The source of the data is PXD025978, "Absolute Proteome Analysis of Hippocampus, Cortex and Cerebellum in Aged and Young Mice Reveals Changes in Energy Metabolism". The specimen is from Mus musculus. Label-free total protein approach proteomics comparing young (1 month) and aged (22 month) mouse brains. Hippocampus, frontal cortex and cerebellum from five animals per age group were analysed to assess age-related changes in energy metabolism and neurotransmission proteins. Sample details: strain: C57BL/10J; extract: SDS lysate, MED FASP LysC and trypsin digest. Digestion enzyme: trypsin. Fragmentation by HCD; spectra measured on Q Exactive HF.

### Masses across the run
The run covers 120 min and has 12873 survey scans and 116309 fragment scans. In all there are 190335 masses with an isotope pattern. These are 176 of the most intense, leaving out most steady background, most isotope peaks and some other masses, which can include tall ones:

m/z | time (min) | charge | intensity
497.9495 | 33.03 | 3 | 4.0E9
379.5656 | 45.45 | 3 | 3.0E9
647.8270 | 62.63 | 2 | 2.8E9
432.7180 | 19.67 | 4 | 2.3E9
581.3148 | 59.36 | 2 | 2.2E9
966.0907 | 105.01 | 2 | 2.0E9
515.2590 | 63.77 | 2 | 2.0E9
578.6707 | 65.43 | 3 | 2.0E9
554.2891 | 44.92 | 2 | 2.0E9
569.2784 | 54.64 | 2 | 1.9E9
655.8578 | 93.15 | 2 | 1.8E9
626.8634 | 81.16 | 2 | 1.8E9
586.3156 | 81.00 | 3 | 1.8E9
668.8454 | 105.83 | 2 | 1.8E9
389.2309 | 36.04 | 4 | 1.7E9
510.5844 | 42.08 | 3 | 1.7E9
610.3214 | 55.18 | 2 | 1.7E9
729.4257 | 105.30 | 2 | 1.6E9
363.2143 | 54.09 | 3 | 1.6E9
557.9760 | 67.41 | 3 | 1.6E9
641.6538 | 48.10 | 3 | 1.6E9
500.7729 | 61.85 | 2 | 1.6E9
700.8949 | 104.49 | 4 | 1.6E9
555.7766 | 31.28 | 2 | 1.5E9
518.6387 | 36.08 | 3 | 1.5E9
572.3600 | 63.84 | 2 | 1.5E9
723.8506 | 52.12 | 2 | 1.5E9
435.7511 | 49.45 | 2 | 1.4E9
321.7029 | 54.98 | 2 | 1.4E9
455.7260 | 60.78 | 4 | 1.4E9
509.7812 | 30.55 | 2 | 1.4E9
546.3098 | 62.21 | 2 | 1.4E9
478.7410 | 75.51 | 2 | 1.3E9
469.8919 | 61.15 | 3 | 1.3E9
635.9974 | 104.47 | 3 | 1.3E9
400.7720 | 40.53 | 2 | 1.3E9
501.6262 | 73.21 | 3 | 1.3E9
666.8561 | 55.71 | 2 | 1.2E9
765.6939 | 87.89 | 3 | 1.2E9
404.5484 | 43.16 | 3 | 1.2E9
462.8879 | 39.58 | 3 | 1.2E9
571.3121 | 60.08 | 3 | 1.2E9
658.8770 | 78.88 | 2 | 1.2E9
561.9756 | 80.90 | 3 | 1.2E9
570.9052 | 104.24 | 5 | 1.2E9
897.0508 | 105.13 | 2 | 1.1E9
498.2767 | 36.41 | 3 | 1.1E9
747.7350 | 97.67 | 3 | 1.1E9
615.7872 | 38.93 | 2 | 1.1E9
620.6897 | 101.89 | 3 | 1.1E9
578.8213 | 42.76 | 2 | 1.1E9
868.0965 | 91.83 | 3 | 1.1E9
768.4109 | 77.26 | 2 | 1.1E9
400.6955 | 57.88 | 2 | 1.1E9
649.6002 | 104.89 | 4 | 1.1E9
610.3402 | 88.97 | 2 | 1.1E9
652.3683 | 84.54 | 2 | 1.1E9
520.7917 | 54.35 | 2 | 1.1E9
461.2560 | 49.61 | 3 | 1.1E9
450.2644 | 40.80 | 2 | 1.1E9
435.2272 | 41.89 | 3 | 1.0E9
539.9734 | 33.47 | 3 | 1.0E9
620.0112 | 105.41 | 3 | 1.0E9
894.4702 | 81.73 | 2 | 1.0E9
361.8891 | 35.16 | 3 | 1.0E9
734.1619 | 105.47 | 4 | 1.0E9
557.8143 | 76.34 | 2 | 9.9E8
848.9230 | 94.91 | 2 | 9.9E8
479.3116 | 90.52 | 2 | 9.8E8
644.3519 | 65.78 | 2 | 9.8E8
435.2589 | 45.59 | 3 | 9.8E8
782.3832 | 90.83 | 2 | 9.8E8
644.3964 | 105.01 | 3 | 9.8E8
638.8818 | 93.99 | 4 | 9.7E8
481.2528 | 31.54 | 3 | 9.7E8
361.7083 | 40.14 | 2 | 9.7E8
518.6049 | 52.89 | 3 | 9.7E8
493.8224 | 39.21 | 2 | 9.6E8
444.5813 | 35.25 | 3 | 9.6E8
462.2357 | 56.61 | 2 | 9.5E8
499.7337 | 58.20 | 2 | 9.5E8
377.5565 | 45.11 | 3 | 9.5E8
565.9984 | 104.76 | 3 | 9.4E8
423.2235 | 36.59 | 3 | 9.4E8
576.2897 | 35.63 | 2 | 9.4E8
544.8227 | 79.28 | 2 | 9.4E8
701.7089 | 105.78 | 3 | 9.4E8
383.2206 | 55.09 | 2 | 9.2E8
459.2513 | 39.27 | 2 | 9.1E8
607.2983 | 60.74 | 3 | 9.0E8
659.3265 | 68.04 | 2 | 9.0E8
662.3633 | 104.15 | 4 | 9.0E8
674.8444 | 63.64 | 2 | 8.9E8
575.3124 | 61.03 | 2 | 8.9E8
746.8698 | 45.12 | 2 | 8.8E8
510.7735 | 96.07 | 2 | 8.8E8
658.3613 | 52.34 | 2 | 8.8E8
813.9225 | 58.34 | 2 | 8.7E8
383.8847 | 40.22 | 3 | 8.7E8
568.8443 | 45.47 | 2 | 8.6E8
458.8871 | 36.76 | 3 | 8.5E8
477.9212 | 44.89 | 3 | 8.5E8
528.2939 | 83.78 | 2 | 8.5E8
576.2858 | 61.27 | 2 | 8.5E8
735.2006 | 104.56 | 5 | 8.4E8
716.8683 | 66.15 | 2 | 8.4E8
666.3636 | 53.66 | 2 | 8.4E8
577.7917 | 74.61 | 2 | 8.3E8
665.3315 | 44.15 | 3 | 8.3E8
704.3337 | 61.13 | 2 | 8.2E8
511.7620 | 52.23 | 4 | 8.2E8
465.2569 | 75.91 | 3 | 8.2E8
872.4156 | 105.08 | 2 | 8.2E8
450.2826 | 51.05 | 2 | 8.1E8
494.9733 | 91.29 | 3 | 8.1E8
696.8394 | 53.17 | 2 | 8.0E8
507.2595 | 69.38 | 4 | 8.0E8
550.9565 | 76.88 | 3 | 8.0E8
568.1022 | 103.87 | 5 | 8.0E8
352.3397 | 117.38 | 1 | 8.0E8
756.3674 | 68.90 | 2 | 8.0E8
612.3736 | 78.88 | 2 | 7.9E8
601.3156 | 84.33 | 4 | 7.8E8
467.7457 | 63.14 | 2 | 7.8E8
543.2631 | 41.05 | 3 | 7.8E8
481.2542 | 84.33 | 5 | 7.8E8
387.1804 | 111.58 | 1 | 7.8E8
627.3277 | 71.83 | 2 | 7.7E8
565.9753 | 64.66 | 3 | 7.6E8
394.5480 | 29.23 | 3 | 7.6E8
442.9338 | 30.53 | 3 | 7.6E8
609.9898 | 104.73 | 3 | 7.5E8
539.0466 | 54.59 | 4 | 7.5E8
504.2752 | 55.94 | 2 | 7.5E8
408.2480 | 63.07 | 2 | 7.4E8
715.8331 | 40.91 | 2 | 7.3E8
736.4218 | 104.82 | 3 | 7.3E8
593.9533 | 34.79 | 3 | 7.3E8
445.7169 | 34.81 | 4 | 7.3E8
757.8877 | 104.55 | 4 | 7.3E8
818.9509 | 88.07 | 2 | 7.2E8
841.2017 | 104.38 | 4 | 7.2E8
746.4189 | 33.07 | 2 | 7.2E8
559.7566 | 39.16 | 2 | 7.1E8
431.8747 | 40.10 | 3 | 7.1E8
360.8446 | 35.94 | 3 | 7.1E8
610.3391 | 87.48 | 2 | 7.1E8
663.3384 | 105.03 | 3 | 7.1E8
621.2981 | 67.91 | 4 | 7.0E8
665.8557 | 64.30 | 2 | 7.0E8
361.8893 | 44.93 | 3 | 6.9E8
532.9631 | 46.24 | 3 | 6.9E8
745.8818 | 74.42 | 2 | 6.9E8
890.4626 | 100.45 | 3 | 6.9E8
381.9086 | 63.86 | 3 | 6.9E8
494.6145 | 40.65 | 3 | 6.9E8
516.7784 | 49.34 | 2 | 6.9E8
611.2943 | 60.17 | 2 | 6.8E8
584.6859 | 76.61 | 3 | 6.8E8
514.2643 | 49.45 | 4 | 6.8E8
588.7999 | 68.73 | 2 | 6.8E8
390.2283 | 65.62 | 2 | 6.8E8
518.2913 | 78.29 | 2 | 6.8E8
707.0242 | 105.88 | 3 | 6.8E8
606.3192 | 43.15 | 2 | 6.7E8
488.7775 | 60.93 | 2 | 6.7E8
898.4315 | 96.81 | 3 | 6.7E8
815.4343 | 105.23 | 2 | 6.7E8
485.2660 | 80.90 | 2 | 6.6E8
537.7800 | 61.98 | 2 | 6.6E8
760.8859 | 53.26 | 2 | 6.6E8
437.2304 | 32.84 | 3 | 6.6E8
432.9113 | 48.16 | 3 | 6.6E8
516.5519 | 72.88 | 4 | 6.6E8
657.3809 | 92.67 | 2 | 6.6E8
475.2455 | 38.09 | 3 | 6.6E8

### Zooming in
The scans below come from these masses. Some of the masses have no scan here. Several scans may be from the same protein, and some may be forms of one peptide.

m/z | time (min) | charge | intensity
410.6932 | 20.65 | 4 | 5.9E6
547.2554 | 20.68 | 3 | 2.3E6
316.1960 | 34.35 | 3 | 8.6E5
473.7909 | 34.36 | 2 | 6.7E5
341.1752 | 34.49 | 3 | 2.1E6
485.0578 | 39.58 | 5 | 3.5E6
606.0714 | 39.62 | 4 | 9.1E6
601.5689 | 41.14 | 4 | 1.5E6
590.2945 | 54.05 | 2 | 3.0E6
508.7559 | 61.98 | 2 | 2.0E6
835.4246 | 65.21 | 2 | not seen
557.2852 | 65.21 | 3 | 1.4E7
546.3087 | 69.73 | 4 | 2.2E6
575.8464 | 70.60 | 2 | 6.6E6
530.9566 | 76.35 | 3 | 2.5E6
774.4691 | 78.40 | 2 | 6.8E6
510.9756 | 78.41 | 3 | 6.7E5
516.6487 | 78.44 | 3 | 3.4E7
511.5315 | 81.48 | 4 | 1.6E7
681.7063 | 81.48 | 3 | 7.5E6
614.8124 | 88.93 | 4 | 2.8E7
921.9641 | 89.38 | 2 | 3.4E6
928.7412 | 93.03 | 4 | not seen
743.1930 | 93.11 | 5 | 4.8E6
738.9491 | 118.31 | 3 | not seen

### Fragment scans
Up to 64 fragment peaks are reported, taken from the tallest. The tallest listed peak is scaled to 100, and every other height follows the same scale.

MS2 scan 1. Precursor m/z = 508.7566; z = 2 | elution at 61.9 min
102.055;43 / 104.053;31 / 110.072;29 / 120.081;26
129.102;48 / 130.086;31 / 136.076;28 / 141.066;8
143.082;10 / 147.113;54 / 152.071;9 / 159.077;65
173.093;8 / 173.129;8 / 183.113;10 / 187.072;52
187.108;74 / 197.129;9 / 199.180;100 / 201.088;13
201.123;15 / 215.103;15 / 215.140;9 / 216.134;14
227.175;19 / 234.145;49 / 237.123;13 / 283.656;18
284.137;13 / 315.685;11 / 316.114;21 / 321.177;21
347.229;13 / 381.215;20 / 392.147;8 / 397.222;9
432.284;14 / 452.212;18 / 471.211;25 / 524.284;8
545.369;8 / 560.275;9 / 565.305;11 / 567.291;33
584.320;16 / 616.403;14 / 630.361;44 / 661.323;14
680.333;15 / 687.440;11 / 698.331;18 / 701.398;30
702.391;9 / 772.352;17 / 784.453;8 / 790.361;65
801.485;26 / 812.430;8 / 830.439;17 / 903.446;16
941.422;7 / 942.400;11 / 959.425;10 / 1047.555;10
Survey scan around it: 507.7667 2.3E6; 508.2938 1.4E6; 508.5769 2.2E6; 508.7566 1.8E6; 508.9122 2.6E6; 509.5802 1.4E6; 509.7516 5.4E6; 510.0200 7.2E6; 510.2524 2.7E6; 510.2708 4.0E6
Annotation: y1 at 147.113, y2 at 234.145, y3 at 347.229, y5 at 630.361, y5++ at 315.685, y6 at 701.398, y7 at 830.439, b2 at 187.072, b3 at 316.114, y1-H2O at 129.102, y1-NH3 at 130.086, y2-H2O at 216.134, y7-H2O at 812.430, a2 at 159.077, internal PWL at 397.222, imm(E) at 102.055
Sequences that fit:
  DAEAPWLSK: very strong, 99%
From: Isoform 3 of Elongation factor 1-delta (Eef1d, P57776-3) (or a close relative)

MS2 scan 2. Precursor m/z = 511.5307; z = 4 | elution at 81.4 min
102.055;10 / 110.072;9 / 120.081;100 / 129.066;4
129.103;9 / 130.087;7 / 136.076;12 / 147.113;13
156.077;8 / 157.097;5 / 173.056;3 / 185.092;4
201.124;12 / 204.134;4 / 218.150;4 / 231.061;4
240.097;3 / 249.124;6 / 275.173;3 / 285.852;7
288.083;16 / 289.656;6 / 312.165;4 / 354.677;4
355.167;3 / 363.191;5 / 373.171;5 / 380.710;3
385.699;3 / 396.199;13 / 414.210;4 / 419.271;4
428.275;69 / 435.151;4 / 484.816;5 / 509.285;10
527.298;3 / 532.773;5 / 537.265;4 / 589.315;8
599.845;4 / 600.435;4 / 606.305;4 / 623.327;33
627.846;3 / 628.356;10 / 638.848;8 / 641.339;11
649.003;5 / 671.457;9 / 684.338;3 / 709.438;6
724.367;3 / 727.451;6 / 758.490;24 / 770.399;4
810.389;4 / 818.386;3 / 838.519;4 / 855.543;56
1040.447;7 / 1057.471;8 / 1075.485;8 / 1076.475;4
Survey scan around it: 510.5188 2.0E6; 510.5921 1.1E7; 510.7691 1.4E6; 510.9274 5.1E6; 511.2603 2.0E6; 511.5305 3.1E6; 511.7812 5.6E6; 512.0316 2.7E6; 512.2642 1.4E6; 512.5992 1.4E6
Annotation: y1 at 147.113, y2 at 218.150, y6 at 671.457, y7 at 758.490, y8 at 855.543, y8++ at 428.275, y8+++ at 285.852, y9++ at 484.816, y11++ at 599.845, y12++ at 628.356, b3 at 414.210, b4 at 527.298, b5 at 641.339, b9 at 1075.485, y1-H2O at 129.103, y1-NH3 at 130.087, y2-NH3 at 201.124, y8-NH3 at 838.519, y8-H2O++ at 419.271, b2-H2O at 240.097, b3-H2O at 396.199, b4-H2O at 509.285, b5-H2O at 623.327, b5-H2O++ at 312.165, b6-H2O at 770.399, b6-H2O++ at 385.699, b9-H2O at 1057.471, a1 at 102.055, internal PS-CO at 157.097, internal GD at 173.056, internal PS at 185.092, internal DD at 231.061, internal GDD at 288.083, internal FGDD at 435.151, imm(F) at 120.081
Sequences that fit:
  EQRLNFGDDIPSALRIAK: very strong, 99%
From: E3 ubiquitin-protein ligase CHIP (Stub1, Q9WUD1)

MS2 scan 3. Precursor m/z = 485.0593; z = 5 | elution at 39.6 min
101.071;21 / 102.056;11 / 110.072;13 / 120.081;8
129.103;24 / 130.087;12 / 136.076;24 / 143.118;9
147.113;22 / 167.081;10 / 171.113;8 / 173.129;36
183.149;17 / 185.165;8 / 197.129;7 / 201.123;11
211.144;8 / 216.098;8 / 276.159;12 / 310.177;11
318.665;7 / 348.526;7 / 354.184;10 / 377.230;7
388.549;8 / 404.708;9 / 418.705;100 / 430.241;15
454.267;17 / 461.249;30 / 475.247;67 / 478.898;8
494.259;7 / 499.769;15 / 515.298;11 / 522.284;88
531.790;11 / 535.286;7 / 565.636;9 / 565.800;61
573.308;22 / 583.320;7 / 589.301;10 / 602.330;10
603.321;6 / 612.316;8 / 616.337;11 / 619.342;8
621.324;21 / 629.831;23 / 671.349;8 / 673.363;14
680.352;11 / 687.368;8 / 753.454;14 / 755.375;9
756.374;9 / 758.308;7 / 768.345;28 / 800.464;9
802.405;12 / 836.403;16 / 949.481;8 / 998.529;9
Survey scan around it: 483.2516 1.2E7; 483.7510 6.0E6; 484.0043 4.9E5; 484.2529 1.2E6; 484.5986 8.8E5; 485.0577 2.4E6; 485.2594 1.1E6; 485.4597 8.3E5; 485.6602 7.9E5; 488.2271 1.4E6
Annotation: y4 at 430.241, y6 at 616.337, y10++ at 522.284, y10+++ at 348.526, y11++ at 565.800, y12++ at 629.831, y13++ at 680.352, b6++ at 318.665, b7++ at 354.184, b8 at 836.403, b8++ at 418.705, b9 at 949.481, b9++ at 475.247, b10++ at 531.790, b11+++ at 388.549, y13-H2O++ at 671.349, b11-H2O++ at 573.308, internal VA-CO at 143.118, internal VA at 171.113, internal QS at 216.098, imm(Q) at 101.071, imm(E) at 102.056, imm(H) at 110.072
Sequences that fit:
  ARVDHGAEIITQSPSRSSVASPR: strong, 90%
From: Microtubule-associated protein 2 (Map2, P20357)

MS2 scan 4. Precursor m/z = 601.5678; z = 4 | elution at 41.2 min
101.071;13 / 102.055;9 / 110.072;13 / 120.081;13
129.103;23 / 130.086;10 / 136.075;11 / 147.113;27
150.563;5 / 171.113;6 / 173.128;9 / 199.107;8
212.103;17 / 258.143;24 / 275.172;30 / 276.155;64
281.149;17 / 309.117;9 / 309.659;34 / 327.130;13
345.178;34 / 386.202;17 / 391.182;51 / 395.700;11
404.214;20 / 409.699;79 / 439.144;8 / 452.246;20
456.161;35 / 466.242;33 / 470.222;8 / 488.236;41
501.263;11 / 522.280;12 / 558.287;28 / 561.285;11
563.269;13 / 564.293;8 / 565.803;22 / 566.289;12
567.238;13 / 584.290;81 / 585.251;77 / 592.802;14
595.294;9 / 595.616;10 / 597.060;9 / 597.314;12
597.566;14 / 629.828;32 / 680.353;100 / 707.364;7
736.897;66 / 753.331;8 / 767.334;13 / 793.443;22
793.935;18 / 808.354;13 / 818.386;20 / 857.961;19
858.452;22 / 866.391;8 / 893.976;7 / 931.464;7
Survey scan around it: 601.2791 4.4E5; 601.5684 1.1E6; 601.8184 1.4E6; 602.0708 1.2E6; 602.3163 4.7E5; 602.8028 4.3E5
Annotation: y10++ at 522.280, y11++ at 565.803, y12++ at 629.828, y13++ at 680.353, y14++ at 736.897, y15++ at 793.443, y16++ at 857.961, b5 at 561.285, b5++ at 281.149, b6++ at 309.659, b7++ at 345.178, b8 at 818.386, b8++ at 409.699, b9++ at 466.242, prec-H2O++++ at 597.060, prec-NH3++++ at 597.314, internal SVA at 258.143, imm(Q) at 101.071, imm(E) at 102.055, imm(H) at 110.072, prec-NH3++++ isotope at 597.566
Sequences that fit:
  ARVD[Dehydrated]HGAEIITQSPSRSSVASPR: very weak, 35%
  other: moderate, 65%
From: Microtubule-associated protein 2 (Map2, P20357), if the peptide is right

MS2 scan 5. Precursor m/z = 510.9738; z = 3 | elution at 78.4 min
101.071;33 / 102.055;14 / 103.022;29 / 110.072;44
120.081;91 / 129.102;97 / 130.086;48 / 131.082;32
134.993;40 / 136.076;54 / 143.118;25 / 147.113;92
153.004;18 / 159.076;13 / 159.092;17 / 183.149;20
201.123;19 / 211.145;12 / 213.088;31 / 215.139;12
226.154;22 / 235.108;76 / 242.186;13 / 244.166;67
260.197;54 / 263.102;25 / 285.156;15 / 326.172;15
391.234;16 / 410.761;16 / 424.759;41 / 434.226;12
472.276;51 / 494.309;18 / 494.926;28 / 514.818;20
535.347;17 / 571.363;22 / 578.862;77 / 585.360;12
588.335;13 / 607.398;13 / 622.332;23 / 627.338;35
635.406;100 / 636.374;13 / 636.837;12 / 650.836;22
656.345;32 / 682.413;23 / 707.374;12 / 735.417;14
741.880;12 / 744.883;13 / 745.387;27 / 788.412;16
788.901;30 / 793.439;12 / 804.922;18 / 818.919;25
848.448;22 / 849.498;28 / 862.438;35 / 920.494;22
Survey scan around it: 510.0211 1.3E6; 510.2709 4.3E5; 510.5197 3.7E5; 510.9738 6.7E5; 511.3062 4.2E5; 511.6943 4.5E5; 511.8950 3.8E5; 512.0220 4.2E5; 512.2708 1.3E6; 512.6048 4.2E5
Annotation: y1 at 147.113, y2 at 260.197, y4 at 472.276, y5 at 585.360, y6 at 682.413, b4 at 494.309, b5 at 607.398, b7 at 849.498, y1-H2O at 129.102, y1-NH3 at 130.086, y2-H2O at 242.186, y7-NH3 at 793.439, imm(Q) at 101.071
Sequences that fit:
  [Gln->pyro-Glu]-QLRLINQPLPDLK: very strong, 99%
From: Microtubule-associated protein 2 (Map2, P20357)
Further peaks fit a co-eluting peptide: VGQIFAAWK, charge 2, m/z 510.29; its peaks: b3 at 285.156, y5 at 622.332, y6 at 735.417, y8 at 920.494

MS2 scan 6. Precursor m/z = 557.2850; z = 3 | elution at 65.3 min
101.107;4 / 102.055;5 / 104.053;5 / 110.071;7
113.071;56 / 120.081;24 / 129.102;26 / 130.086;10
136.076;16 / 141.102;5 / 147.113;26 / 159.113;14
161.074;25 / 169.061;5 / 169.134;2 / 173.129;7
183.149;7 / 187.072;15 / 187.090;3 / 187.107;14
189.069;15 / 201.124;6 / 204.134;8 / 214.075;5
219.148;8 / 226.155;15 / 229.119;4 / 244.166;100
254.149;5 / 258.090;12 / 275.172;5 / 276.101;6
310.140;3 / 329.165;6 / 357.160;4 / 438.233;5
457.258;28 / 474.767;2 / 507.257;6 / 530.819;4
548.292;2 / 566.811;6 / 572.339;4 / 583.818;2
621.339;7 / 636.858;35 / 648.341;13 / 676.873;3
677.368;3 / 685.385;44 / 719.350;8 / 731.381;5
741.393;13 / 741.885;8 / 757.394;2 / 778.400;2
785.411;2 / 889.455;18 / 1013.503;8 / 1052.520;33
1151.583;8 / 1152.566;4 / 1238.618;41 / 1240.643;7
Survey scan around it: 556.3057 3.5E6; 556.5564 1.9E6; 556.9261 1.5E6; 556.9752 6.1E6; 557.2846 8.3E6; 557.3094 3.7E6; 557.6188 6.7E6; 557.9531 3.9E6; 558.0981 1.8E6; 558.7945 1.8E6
Annotation: y1 at 147.113, y2 at 244.166, y10++ at 566.811, y11++ at 648.341, y13++ at 741.393, b2 at 189.069, b3 at 276.101, y1-H2O at 129.102, y1-NH3 at 130.086, y2-H2O at 226.155, b3-H2O at 258.090, b4-H2O at 357.160, a2 at 161.074, imm(K) at 101.107, imm(M) at 104.053, imm(Y) at 136.076
Sequences that fit:
  GMSVYGLGRQVYDPK: strong, 90%
From: Calponin-3 (Cnn3, Q9DAW9)

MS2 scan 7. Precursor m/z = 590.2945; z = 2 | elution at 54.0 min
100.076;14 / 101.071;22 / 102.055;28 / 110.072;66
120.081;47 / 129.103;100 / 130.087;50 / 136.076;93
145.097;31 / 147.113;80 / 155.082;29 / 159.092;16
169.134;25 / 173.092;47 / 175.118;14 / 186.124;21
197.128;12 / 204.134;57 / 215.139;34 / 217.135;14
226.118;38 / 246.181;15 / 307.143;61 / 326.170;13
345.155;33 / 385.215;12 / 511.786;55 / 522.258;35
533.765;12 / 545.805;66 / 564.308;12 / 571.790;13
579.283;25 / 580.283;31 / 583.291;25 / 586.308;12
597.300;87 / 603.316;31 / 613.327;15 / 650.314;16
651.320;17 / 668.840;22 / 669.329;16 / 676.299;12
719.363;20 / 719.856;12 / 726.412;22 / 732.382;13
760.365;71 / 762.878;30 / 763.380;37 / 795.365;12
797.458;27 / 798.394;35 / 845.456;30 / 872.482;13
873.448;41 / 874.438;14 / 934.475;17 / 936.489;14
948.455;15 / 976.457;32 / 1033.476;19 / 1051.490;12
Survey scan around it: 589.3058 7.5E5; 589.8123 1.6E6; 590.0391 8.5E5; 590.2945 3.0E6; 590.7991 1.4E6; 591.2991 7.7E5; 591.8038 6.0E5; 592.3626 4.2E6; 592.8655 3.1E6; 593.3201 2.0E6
Annotation: y1 at 147.113, y2 at 204.134, y3 at 307.143, y5 at 583.291, y7 at 795.365, b3 at 385.215, b5 at 597.300, b6 at 760.365, b7 at 873.448, b8 at 976.457, b9 at 1033.476, y1-H2O at 129.103, y1-NH3 at 130.087, y2-H2O at 186.124, b5-H2O at 579.283, a7 at 845.456, internal DIP at 326.170, imm(Y) at 136.076
Sequences that fit:
  RDIPDYLCGK: very strong, 99%
From: E3 ubiquitin-protein ligase CHIP (Stub1, Q9WUD1)

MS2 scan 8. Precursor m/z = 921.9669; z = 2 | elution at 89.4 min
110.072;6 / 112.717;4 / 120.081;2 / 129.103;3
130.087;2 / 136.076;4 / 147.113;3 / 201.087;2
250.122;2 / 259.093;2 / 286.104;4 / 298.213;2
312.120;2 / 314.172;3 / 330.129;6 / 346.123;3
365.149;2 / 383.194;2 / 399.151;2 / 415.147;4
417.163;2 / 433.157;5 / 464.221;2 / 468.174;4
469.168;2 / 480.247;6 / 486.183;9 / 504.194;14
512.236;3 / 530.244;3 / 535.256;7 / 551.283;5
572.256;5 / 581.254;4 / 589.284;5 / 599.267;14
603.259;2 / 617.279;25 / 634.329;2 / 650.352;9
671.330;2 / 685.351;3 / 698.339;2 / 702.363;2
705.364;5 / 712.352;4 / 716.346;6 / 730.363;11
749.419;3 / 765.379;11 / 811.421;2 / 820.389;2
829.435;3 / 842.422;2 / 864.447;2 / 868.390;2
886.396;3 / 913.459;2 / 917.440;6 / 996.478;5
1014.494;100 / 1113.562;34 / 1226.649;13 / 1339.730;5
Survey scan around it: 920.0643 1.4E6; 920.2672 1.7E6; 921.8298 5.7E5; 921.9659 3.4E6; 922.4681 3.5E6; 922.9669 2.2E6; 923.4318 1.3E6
Annotation: y1 at 147.113, y2 at 250.122, y3 at 365.149, y4 at 464.221, y5 at 535.256, y6 at 634.329, y7 at 705.364, y8 at 820.389, y9 at 917.440, y10 at 1014.494, y11 at 1113.562, y12 at 1226.649, y13 at 1339.730, b4 at 433.157, b5 at 504.194, b6 at 617.279, b7 at 730.363, b8 at 829.435, y1-H2O at 129.103, y1-NH3 at 130.087, y10-H2O at 996.478, b3-H2O at 286.104, b4-H2O at 415.147, b5-H2O at 486.183, b6-H2O at 599.267, b7-H2O at 712.352, b8-H2O at 811.421, a6 at 589.284, internal EA at 201.087, internal EE at 259.093, internal ALI at 298.213, internal EEA-H2O at 312.120, internal EAL at 314.172, internal EEA at 330.129, internal SEE at 346.123, internal PDAV at 383.194, internal SEEA at 417.163, internal PPDAV at 480.247, internal PPDAVA at 551.283
Sequences that fit:
  SSEEALIVPPDAVAVDCK: very strong, 99%
From: Integral membrane protein 2B (Itm2b, O89051)

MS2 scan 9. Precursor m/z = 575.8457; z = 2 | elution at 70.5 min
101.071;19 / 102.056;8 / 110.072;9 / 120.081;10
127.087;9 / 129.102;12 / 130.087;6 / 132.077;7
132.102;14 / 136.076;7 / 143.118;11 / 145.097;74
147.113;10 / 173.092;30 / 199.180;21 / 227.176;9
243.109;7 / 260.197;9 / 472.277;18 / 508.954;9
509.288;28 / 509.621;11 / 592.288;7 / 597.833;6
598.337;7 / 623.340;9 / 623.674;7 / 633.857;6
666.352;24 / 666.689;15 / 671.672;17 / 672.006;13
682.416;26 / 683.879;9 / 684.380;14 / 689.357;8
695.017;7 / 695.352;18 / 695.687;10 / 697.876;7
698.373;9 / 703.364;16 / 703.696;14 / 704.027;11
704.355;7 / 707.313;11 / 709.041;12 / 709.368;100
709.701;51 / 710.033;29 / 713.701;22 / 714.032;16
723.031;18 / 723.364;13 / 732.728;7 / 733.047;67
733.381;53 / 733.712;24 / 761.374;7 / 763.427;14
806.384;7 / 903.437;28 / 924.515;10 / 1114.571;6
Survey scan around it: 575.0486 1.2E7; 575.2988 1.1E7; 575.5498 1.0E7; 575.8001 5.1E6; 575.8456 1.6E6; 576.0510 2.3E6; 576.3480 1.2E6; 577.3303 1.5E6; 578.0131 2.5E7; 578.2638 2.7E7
Against scan 5, the neutral mass is about 380.22 Da lighter. Recurring here: that scan's y1, y2, y4 and y6. Shifted by that mass: that scan's b5 to 227.176 (b2 here).
Annotation: y1 at 147.113, y2 at 260.197, y4 at 472.277, y6 at 682.416, y8 at 924.515, b2 at 227.176, y1-H2O at 129.102, y1-NH3 at 130.087, a2 at 199.180, imm(Q) at 101.071
Sequences that fit:
  LINQPLPDLK: strong, 90%
From: Microtubule-associated protein 2 (Map2, P20357)

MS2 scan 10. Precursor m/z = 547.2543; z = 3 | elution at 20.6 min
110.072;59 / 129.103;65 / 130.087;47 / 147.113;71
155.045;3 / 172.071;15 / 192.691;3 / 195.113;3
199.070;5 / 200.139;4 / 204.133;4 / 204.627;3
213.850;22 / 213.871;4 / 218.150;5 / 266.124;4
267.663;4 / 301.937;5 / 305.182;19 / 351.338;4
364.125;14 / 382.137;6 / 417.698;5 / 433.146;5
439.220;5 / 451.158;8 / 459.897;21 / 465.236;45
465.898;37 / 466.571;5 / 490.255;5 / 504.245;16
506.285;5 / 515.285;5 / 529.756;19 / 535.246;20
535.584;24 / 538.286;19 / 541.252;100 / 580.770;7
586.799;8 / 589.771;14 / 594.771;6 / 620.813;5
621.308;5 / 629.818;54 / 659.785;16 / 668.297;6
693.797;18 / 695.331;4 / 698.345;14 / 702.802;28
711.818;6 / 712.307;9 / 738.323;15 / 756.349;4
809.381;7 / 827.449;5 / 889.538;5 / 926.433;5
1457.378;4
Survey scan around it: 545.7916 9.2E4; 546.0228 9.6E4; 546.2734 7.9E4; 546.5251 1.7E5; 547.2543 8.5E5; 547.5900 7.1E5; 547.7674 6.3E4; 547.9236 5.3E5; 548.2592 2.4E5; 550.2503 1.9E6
Annotation: y1 at 147.113, y2 at 218.150, y3 at 305.182, y8++ at 465.236, y9++ at 529.756, y11++ at 629.818, y12++ at 698.345, y12+++ at 465.898, y13+++ at 504.245, b3 at 382.137, b11++ at 668.297, y1-H2O at 129.103, y1-NH3 at 130.087, y2-H2O at 200.139, y5-H2O at 515.285, y11-H2O++ at 620.813, y11-NH3++ at 621.308, b3-H2O at 364.125, b4-H2O at 451.158, b10-H2O++ at 594.771, b11-NH3++ at 659.785, b12-H2O++ at 702.802, b13-H2O++ at 738.323, prec-H2O+++ at 541.252, imm(H) at 110.072
Sequences that fit:
  EDHSLEHRCVESAK: very strong, 99%
From: Gamma-aminobutyric acid receptor-associated protein-like 2 (Gabarapl2, P60521)

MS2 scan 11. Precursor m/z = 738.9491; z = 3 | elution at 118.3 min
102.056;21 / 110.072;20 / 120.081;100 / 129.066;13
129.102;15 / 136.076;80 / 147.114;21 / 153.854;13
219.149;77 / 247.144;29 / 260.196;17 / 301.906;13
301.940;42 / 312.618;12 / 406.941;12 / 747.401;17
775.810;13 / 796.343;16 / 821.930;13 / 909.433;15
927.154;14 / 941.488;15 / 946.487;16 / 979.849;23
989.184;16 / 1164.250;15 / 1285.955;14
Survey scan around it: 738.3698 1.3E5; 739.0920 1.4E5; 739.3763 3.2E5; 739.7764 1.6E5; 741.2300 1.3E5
Annotation: no ion series assigned
Sequences that fit: no peptide assigned

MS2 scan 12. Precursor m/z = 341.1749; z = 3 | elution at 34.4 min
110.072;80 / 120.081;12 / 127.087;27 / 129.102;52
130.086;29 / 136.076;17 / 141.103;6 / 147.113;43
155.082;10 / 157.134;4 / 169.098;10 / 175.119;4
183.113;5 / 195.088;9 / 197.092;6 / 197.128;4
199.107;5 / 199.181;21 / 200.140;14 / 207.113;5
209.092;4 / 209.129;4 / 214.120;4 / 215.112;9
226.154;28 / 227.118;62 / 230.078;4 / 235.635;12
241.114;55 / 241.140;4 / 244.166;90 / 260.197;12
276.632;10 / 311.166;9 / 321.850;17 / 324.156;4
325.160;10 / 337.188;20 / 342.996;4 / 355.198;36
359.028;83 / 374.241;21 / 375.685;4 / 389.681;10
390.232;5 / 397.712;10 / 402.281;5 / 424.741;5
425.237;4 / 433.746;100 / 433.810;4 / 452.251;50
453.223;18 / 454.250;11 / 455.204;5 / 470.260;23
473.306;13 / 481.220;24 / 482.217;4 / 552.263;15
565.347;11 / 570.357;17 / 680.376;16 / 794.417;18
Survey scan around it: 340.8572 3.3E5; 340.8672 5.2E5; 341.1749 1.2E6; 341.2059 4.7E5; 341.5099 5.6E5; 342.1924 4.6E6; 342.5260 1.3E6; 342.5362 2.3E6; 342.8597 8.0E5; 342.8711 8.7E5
Annotation: no ion series assigned
Sequences that fit: none found

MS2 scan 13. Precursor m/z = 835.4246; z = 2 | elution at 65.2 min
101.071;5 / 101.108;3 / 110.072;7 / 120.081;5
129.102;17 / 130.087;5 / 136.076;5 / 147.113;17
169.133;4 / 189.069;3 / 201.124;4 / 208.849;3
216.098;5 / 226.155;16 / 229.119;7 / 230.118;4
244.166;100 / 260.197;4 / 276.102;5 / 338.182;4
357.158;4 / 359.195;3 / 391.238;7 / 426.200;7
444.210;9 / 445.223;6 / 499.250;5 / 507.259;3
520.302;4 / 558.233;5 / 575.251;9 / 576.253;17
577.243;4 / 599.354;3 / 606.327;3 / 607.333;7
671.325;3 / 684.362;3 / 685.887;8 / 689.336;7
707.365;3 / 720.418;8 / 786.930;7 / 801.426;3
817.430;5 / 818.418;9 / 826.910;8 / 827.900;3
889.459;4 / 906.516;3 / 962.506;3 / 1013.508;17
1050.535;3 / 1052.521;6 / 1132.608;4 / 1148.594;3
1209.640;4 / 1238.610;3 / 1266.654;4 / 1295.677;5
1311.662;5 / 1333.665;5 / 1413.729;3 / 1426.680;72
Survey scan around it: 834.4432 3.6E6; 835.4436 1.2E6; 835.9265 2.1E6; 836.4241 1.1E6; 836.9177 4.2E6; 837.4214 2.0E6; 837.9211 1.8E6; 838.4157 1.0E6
The same neutral mass as scan 6, in a different charge state and at about the same time. Shared peaks include scan 6's b2, b3, y1 and y2.
Annotation: y1 at 147.113, y2 at 244.166, y3 at 359.195, y8 at 962.506, y10 at 1132.608, y11 at 1295.677, b2 at 189.069, b3 at 276.102, b11 at 1148.594, b12 at 1311.662, b13 at 1426.680, y1-H2O at 129.102, y1-NH3 at 130.087, y2-H2O at 226.155, b4-H2O at 357.158, b6-H2O at 577.243, prec-NH3++ at 826.910, imm(Q) at 101.071, imm(K) at 101.108, imm(Y) at 136.076
Sequences that fit:
  GMSVYGLGRQVYDPK: very strong, 99%
From: Calponin-3 (Cnn3, Q9DAW9)

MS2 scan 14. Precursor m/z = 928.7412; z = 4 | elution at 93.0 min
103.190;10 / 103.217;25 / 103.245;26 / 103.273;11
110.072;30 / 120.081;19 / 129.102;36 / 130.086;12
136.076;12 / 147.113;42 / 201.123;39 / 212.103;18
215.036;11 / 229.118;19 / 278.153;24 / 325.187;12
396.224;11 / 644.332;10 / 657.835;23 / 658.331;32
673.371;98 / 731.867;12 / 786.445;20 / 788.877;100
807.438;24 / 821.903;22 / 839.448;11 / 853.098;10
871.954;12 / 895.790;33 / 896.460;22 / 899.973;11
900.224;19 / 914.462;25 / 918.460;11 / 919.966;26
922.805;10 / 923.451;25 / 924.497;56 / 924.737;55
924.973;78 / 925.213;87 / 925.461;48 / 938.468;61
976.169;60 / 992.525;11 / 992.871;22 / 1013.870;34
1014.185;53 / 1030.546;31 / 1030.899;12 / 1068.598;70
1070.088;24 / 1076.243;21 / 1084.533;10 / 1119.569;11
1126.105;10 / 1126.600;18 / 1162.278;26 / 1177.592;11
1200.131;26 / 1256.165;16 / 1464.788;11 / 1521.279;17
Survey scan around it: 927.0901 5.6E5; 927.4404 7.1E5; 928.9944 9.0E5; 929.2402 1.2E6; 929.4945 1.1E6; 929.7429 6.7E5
Annotation: y1 at 147.113, y2 at 278.153, y6 at 673.371, y7 at 786.445, y19++ at 1068.598, y20++ at 1126.105, y26+++ at 992.525, y29++++ at 839.448, b2 at 229.118, b10 at 1177.592, b11++ at 657.835, b13++ at 788.877, b23+++ at 895.790, b24+++ at 938.468, b25+++ at 976.169, b26+++ at 1013.870, y1-H2O at 129.102, y1-NH3 at 130.086, a2 at 201.123, prec-NH3++++ at 924.497, internal PN at 212.103, internal IPN at 325.187, internal PNLA at 396.224, imm(H) at 110.072, imm(F) at 120.081, b11++ isotope at 658.331, y20++ isotope at 1126.600
Sequences that fit:
  DIEEHLQRVGHFDPVTRSPLTQEQLIPNLAMK: strong, 90%
From: E3 ubiquitin-protein ligase CHIP (Stub1, Q9WUD1)

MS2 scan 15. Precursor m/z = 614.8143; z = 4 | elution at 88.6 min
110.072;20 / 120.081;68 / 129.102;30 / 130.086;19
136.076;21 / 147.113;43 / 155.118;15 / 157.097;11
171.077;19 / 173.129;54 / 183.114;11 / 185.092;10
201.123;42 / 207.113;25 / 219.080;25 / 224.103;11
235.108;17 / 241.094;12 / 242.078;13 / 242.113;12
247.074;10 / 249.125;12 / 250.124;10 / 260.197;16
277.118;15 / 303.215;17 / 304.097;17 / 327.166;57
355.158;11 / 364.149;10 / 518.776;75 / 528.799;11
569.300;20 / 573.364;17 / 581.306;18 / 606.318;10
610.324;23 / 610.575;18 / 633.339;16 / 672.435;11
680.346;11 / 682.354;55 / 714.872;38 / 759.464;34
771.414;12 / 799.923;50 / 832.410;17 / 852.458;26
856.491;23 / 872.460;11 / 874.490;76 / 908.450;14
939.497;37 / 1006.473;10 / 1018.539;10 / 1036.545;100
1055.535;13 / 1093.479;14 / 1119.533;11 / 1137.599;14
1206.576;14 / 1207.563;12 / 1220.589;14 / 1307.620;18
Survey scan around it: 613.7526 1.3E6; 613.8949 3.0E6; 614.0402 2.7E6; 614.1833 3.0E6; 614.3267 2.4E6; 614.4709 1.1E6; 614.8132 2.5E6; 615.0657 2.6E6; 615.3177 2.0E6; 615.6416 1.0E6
Annotation: y1 at 147.113, y2 at 303.215, y4 at 581.306, y5 at 682.354, y7 at 852.458, y8 at 939.497, y9 at 1036.545, y9++ at 518.776, y10 at 1137.599, y10++ at 569.300, b2 at 201.123, b10 at 1206.576, y1-H2O at 129.102, y1-NH3 at 130.086, y9-H2O at 1018.539, b2-H2O at 183.114, a2 at 173.129, internal PS-CO at 157.097, internal PS at 185.092, internal SF-CO at 207.113, internal PSG-H2O at 224.103, internal SF at 235.108, internal PSG at 242.113, internal FE-CO at 249.125, internal FE at 277.118, internal SFE at 364.149, imm(F) at 120.081, imm(Y) at 136.076
Sequences that fit:
  ISFELMREPCITPSGITYDRK: very strong, 99%
From: E3 ubiquitin-protein ligase CHIP (Stub1, Q9WUD1)

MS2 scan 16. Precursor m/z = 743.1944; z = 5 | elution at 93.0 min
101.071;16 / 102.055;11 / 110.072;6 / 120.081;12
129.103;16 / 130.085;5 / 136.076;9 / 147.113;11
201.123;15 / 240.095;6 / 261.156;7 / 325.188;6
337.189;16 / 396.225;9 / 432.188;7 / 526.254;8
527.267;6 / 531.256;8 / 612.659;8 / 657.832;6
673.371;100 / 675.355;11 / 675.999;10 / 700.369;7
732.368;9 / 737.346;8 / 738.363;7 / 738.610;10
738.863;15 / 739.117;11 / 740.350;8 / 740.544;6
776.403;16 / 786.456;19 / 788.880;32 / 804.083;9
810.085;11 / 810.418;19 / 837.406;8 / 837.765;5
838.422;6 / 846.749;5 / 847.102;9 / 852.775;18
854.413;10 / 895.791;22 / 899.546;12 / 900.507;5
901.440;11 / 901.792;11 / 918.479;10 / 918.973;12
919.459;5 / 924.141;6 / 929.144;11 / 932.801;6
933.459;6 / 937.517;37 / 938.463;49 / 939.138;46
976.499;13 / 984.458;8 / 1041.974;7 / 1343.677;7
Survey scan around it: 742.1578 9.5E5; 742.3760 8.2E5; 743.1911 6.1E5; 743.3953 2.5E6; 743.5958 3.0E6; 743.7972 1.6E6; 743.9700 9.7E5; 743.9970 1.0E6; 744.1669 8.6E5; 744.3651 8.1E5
Same neutral mass as scan 14, at another charge and at about the same time. Recurring here: that scan's b11++, b13++, b23+++, b24+++, y1, y6 and y7.
Annotation: y1 at 147.113, y6 at 673.371, y6++ at 337.189, y7 at 786.456, y8 at 899.546, b6 at 737.346, b11++ at 657.832, b13++ at 788.880, b13+++ at 526.254, b14++ at 837.406, b20+++ at 776.403, b21+++ at 810.085, b22+++ at 852.775, b23+++ at 895.791, b24+++ at 938.463, y1-H2O at 129.103, y1-NH3 at 130.085, a2 at 201.123, internal IPN at 325.188, internal PNLA at 396.225, internal PNLAM at 527.267, imm(Q) at 101.071, imm(E) at 102.055, imm(H) at 110.072, imm(F) at 120.081, b21+++ isotope at 810.418
Sequences that fit:
  DIEEHLQRVGHFDPVTRSPLTQEQLIPNLAMK: strong, 90%
From: E3 ubiquitin-protein ligase CHIP (Stub1, Q9WUD1)

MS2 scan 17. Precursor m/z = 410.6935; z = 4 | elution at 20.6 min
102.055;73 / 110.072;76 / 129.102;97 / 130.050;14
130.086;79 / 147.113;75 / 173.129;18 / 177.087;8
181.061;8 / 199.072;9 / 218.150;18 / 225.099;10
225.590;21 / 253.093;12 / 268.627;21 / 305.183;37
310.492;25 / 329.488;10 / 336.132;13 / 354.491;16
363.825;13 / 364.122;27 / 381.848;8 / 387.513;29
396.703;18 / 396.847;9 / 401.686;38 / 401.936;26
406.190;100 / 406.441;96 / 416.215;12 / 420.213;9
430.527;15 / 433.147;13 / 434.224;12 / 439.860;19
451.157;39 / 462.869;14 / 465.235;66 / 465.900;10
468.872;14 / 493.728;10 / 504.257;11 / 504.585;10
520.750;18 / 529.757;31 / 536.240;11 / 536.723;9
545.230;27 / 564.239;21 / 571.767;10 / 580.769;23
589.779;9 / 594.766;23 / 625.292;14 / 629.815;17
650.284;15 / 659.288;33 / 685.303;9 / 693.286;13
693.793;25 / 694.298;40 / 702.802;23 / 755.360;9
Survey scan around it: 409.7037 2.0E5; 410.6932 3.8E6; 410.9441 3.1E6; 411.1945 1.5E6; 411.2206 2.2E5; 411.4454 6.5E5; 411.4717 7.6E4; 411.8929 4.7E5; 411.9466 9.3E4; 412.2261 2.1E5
Same neutral mass as scan 10, at another charge and at about the same time. The peaks in common include scan 10's y1, y2, y3, y8++, y9++, y11++ and y12+++.
Annotation: y1 at 147.113, y2 at 218.150, y3 at 305.183, y4 at 434.224, y7++ at 396.703, y8++ at 465.235, y8+++ at 310.492, y9++ at 529.757, y11++ at 629.815, y11+++ at 420.213, y12+++ at 465.900, y1-H2O at 129.102, y1-NH3 at 130.086, y4-H2O at 416.215, y9-H2O++ at 520.750, b3-H2O at 364.122, b4-H2O at 451.157, b5-H2O at 564.239, b6-H2O at 693.286, b8-H2O++ at 493.728, b9-H2O++ at 545.230, b10-H2O++ at 594.766, b11-H2O++ at 659.288, b12-H2O++ at 702.802, a1 at 102.055, prec-H2O++++ at 406.190, prec-NH3++++ at 406.441, internal HS at 225.099, internal DH at 253.093, imm(H) at 110.072
Sequences that fit:
  EDHSLEHRCVESAK: very strong, 99%
From: Gamma-aminobutyric acid receptor-associated protein-like 2 (Gabarapl2, P60521)

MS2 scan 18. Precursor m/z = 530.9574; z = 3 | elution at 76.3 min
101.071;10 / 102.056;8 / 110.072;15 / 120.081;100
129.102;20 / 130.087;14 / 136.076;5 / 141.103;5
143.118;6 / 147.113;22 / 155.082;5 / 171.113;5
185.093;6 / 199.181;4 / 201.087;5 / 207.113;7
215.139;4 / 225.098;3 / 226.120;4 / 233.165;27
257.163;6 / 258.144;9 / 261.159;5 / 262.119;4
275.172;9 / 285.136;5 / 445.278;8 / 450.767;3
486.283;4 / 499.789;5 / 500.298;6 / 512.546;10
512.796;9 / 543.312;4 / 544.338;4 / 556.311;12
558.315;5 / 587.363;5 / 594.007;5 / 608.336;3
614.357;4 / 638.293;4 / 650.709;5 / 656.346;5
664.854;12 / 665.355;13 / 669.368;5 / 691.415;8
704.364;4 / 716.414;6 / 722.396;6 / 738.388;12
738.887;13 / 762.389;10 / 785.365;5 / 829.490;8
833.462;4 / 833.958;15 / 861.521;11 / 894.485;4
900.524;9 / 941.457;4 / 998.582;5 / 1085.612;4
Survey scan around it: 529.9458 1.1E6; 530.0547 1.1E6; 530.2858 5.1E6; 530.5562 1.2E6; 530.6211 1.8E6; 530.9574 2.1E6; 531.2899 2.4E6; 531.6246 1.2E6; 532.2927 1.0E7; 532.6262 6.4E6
Annotation: y1 at 147.113, y3 at 275.172, y6 at 587.363, y8 at 829.490, y9 at 900.524, y9++ at 450.767, y10++ at 500.298, y12++ at 614.357, y14++ at 722.396, y1-H2O at 129.102, y1-NH3 at 130.087, y3-NH3 at 258.144, y5-NH3++ at 257.163, a2 at 207.113, imm(E) at 102.056, imm(F) at 120.081
Sequences that fit:
  FSEIDVALEGVRGAK: very strong, 99%
From: EF-hand domain-containing protein D1 (Efhd1, Q9D4J1)

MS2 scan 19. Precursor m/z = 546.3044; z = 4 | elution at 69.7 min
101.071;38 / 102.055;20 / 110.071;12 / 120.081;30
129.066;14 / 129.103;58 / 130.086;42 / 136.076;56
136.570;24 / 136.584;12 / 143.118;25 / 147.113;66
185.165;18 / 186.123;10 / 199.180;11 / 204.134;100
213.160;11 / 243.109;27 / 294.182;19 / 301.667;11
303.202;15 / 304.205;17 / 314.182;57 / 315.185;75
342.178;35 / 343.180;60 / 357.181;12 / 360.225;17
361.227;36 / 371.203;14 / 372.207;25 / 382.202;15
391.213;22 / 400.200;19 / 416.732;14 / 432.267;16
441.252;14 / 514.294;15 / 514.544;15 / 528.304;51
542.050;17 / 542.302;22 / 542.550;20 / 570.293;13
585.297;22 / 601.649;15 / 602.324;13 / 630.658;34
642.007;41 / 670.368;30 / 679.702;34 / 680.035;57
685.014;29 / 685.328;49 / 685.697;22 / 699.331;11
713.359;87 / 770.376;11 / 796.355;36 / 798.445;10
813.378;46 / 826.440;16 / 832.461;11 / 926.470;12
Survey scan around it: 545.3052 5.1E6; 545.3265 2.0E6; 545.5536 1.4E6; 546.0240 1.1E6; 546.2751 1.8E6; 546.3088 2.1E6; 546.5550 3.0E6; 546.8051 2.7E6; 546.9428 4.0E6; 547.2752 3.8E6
Annotation: no ion series assigned
Sequences that fit: unassigned
Some peaks fit a peptide that may have been co-isolated: GLREEQIQDEFFK, charge 3, m/z 546.94; its peaks: y1 at 147.113, y2 at 294.182, y3 at 441.252, y4 at 570.293, b5 at 585.297, b6 at 713.359, y6 at 813.378, b7 at 826.440

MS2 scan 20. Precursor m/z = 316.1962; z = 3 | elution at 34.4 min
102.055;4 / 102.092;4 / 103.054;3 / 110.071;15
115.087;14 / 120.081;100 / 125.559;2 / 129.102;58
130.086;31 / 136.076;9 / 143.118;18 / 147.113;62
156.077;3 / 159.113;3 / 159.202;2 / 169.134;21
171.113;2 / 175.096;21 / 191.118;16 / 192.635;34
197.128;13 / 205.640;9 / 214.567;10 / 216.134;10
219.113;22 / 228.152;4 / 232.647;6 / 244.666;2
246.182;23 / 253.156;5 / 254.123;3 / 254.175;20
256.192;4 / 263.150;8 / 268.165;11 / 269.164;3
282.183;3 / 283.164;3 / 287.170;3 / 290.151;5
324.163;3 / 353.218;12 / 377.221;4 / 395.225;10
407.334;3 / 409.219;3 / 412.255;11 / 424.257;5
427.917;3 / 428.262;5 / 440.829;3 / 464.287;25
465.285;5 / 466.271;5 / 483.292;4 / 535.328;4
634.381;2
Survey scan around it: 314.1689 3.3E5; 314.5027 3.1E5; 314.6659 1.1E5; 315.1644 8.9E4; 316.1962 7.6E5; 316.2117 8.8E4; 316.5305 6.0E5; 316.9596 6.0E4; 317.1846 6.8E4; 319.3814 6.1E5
Annotation: y1 at 147.113, y2 at 246.182, y3++ at 159.113, y4 at 464.287, y4++ at 232.647, y5 at 535.328, y5++ at 268.165, b2 at 216.134, b4 at 412.255, b5 at 483.292, y1-H2O at 129.102, y1-NH3 at 130.086, b4-NH3 at 395.225, b5-H2O at 465.285, b5-NH3 at 466.271, internal VA-CO at 143.118, internal PV-CO at 169.134, internal VA at 171.113, internal AF-CO at 191.118, internal PV at 197.128, internal AF at 219.113, internal AFA at 290.151, imm(F) at 120.081
Sequences that fit:
  SKPVAFAVK: very strong, 99%
From: Voltage-dependent L-type calcium channel subunit beta-4 (Cacnb4, Q8R0S4)

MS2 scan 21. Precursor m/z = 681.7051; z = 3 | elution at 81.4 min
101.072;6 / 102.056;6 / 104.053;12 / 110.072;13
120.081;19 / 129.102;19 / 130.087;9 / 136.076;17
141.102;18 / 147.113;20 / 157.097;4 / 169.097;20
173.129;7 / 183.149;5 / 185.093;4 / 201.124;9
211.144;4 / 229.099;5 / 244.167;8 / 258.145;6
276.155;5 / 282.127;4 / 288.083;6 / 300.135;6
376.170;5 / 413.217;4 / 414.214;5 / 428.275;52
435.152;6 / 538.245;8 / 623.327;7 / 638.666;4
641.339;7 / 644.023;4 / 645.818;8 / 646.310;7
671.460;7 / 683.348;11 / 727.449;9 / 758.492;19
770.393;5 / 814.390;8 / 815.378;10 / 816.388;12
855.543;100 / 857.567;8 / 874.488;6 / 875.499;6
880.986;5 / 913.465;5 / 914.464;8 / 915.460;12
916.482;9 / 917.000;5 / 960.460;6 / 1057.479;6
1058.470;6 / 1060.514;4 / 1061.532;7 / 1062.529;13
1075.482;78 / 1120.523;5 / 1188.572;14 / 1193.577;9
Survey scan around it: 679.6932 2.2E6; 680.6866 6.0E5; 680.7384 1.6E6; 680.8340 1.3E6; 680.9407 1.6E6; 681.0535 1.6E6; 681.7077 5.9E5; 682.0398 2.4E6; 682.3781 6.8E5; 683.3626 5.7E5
The same neutral mass as scan 2, in a different charge state and at about the same time. Recurring here: that scan's b3, b5, b9, y1, y6, y7, y8 and y8++.
Annotation: y1 at 147.113, y6 at 671.460, y7 at 758.492, y8 at 855.543, y8++ at 428.275, b3 at 414.214, b5 at 641.339, b8 at 960.460, b9 at 1075.482, b9++ at 538.245, b10 at 1188.572, y1-H2O at 129.102, y1-NH3 at 130.087, y2-NH3 at 201.124, b5-H2O at 623.327, b6-H2O at 770.393, b9-H2O at 1057.479, b9-NH3 at 1058.470, a1 at 102.056, internal PS-CO at 157.097, internal IP-CO at 183.149, internal PS at 185.093, internal IP at 211.144, internal GDD at 288.083, internal FGDD at 435.152, imm(Q) at 101.072, imm(F) at 120.081
Sequences that fit:
  EQRLNFGDDIPSALRIAK: very strong, 99%
From: E3 ubiquitin-protein ligase CHIP (Stub1, Q9WUD1)

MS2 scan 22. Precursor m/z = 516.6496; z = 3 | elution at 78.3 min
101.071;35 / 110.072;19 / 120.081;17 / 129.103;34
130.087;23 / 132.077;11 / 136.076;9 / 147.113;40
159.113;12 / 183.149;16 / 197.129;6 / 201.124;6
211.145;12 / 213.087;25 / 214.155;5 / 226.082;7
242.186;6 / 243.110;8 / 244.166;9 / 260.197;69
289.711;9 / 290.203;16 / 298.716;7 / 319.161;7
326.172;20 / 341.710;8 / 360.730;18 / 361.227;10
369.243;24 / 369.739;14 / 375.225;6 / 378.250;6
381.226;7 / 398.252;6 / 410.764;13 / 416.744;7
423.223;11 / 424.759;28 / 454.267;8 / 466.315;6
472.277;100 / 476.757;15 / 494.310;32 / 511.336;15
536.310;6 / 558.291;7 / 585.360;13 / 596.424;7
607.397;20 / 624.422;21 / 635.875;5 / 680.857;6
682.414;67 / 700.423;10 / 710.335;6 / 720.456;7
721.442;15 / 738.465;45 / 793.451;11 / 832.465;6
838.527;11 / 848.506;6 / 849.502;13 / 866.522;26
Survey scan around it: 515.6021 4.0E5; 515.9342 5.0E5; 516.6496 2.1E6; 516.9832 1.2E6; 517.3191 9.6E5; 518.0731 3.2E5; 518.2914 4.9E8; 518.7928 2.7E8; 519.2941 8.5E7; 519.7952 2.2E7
Relative to scan 5, this peptide measures about 17.03 Da heavier. Shared peaks include scan 5's y1, y2, y4, y5 and y6. Moved by the same mass: that scan's b4 to 511.336, b5 to 624.422, b7 to 866.522.
Annotation: y1 at 147.113, y2 at 260.197, y3 at 375.225, y4 at 472.277, y5 at 585.360, y6 at 682.414, y6++ at 341.710, b3 at 398.252, b4 at 511.336, b5 at 624.422, b6 at 738.465, b6++ at 369.739, b7 at 866.522, y1-H2O at 129.103, y1-NH3 at 130.087, y2-H2O at 242.186, y4-H2O at 454.267, y7-NH3 at 793.451, b3-NH3 at 381.226, b4-NH3 at 494.310, b5-NH3 at 607.397, b6-H2O at 720.456, b6-NH3 at 721.442, b6-H2O++ at 360.730, b7-H2O at 848.506, b7-NH3 at 849.502, b7-H2O++ at 424.759, b11-H2O++ at 635.875, a1 at 101.071, a2 at 214.155, a5 at 596.424, a7 at 838.527, internal PL-CO at 183.149, internal PL at 211.145, internal PD at 213.087, internal NQ at 243.110, internal LPD at 326.172, internal PLPD at 423.223, internal PLPDL at 536.310
Sequences that fit:
  QLRLINQPLPDLK: very strong, 99%
From: Microtubule-associated protein 2 (Map2, P20357)

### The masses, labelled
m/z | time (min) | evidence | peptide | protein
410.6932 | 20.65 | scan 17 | EDHSLEHRCVESAK | Gabarapl2
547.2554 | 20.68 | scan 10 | EDHSLEHRCVESAK | Gabarapl2
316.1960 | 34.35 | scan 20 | SKPVAFAVK | Cacnb4
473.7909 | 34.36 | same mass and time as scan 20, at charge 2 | SKPVAFAVK | Cacnb4
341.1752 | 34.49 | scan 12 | unknown | -
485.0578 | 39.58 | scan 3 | ARVDHGAEIITQSPSRSSVASPR | Map2
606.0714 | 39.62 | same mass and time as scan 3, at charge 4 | ARVDHGAEIITQSPSRSSVASPR | Map2
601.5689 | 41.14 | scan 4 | ARVD[Dehydrated]HGAEIITQSPSRSSVASPR (only a guess) | Map2, if the peptide is right
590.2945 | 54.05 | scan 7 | RDIPDYLCGK | Stub1
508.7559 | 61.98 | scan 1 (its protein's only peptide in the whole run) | DAEAPWLSK | Eef1d (or a close relative) (rests on one peptide)
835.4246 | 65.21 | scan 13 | GMSVYGLGRQVYDPK | Cnn3
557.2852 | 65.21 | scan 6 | GMSVYGLGRQVYDPK | Cnn3
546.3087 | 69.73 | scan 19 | unknown | -
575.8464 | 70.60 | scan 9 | LINQPLPDLK | Map2
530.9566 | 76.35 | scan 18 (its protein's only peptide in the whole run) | FSEIDVALEGVRGAK | Efhd1 (rests on one peptide)
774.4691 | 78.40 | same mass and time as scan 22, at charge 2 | QLRLINQPLPDLK | Map2
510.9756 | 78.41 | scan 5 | [Gln->pyro-Glu]-QLRLINQPLPDLK | Map2
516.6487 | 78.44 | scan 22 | QLRLINQPLPDLK | Map2
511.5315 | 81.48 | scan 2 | EQRLNFGDDIPSALRIAK | Stub1
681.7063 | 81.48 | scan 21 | EQRLNFGDDIPSALRIAK | Stub1
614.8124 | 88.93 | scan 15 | ISFELMREPCITPSGITYDRK | Stub1
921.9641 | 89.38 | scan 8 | SSEEALIVPPDAVAVDCK | Itm2b
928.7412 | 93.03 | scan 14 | DIEEHLQRVGHFDPVTRSPLTQEQLIPNLAMK | Stub1
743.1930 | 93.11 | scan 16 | DIEEHLQRVGHFDPVTRSPLTQEQLIPNLAMK | Stub1
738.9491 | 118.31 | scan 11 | unknown | -

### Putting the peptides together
- Scans 2, 7, 14, 15, 16 and 21: 4 peptides of E3 ubiquitin-protein ligase CHIP (Stub1, Q9WUD1). These scans cover residues 127-144 and 226-288 of its 304 residues.
- Scans 3, 5, 9 and 22: 3 peptides of Microtubule-associated protein 2 (Map2, P20357). These scans cover residues 1660-1672 and 1771-1793 of its 1828 residues. Scan 4 may belong here too.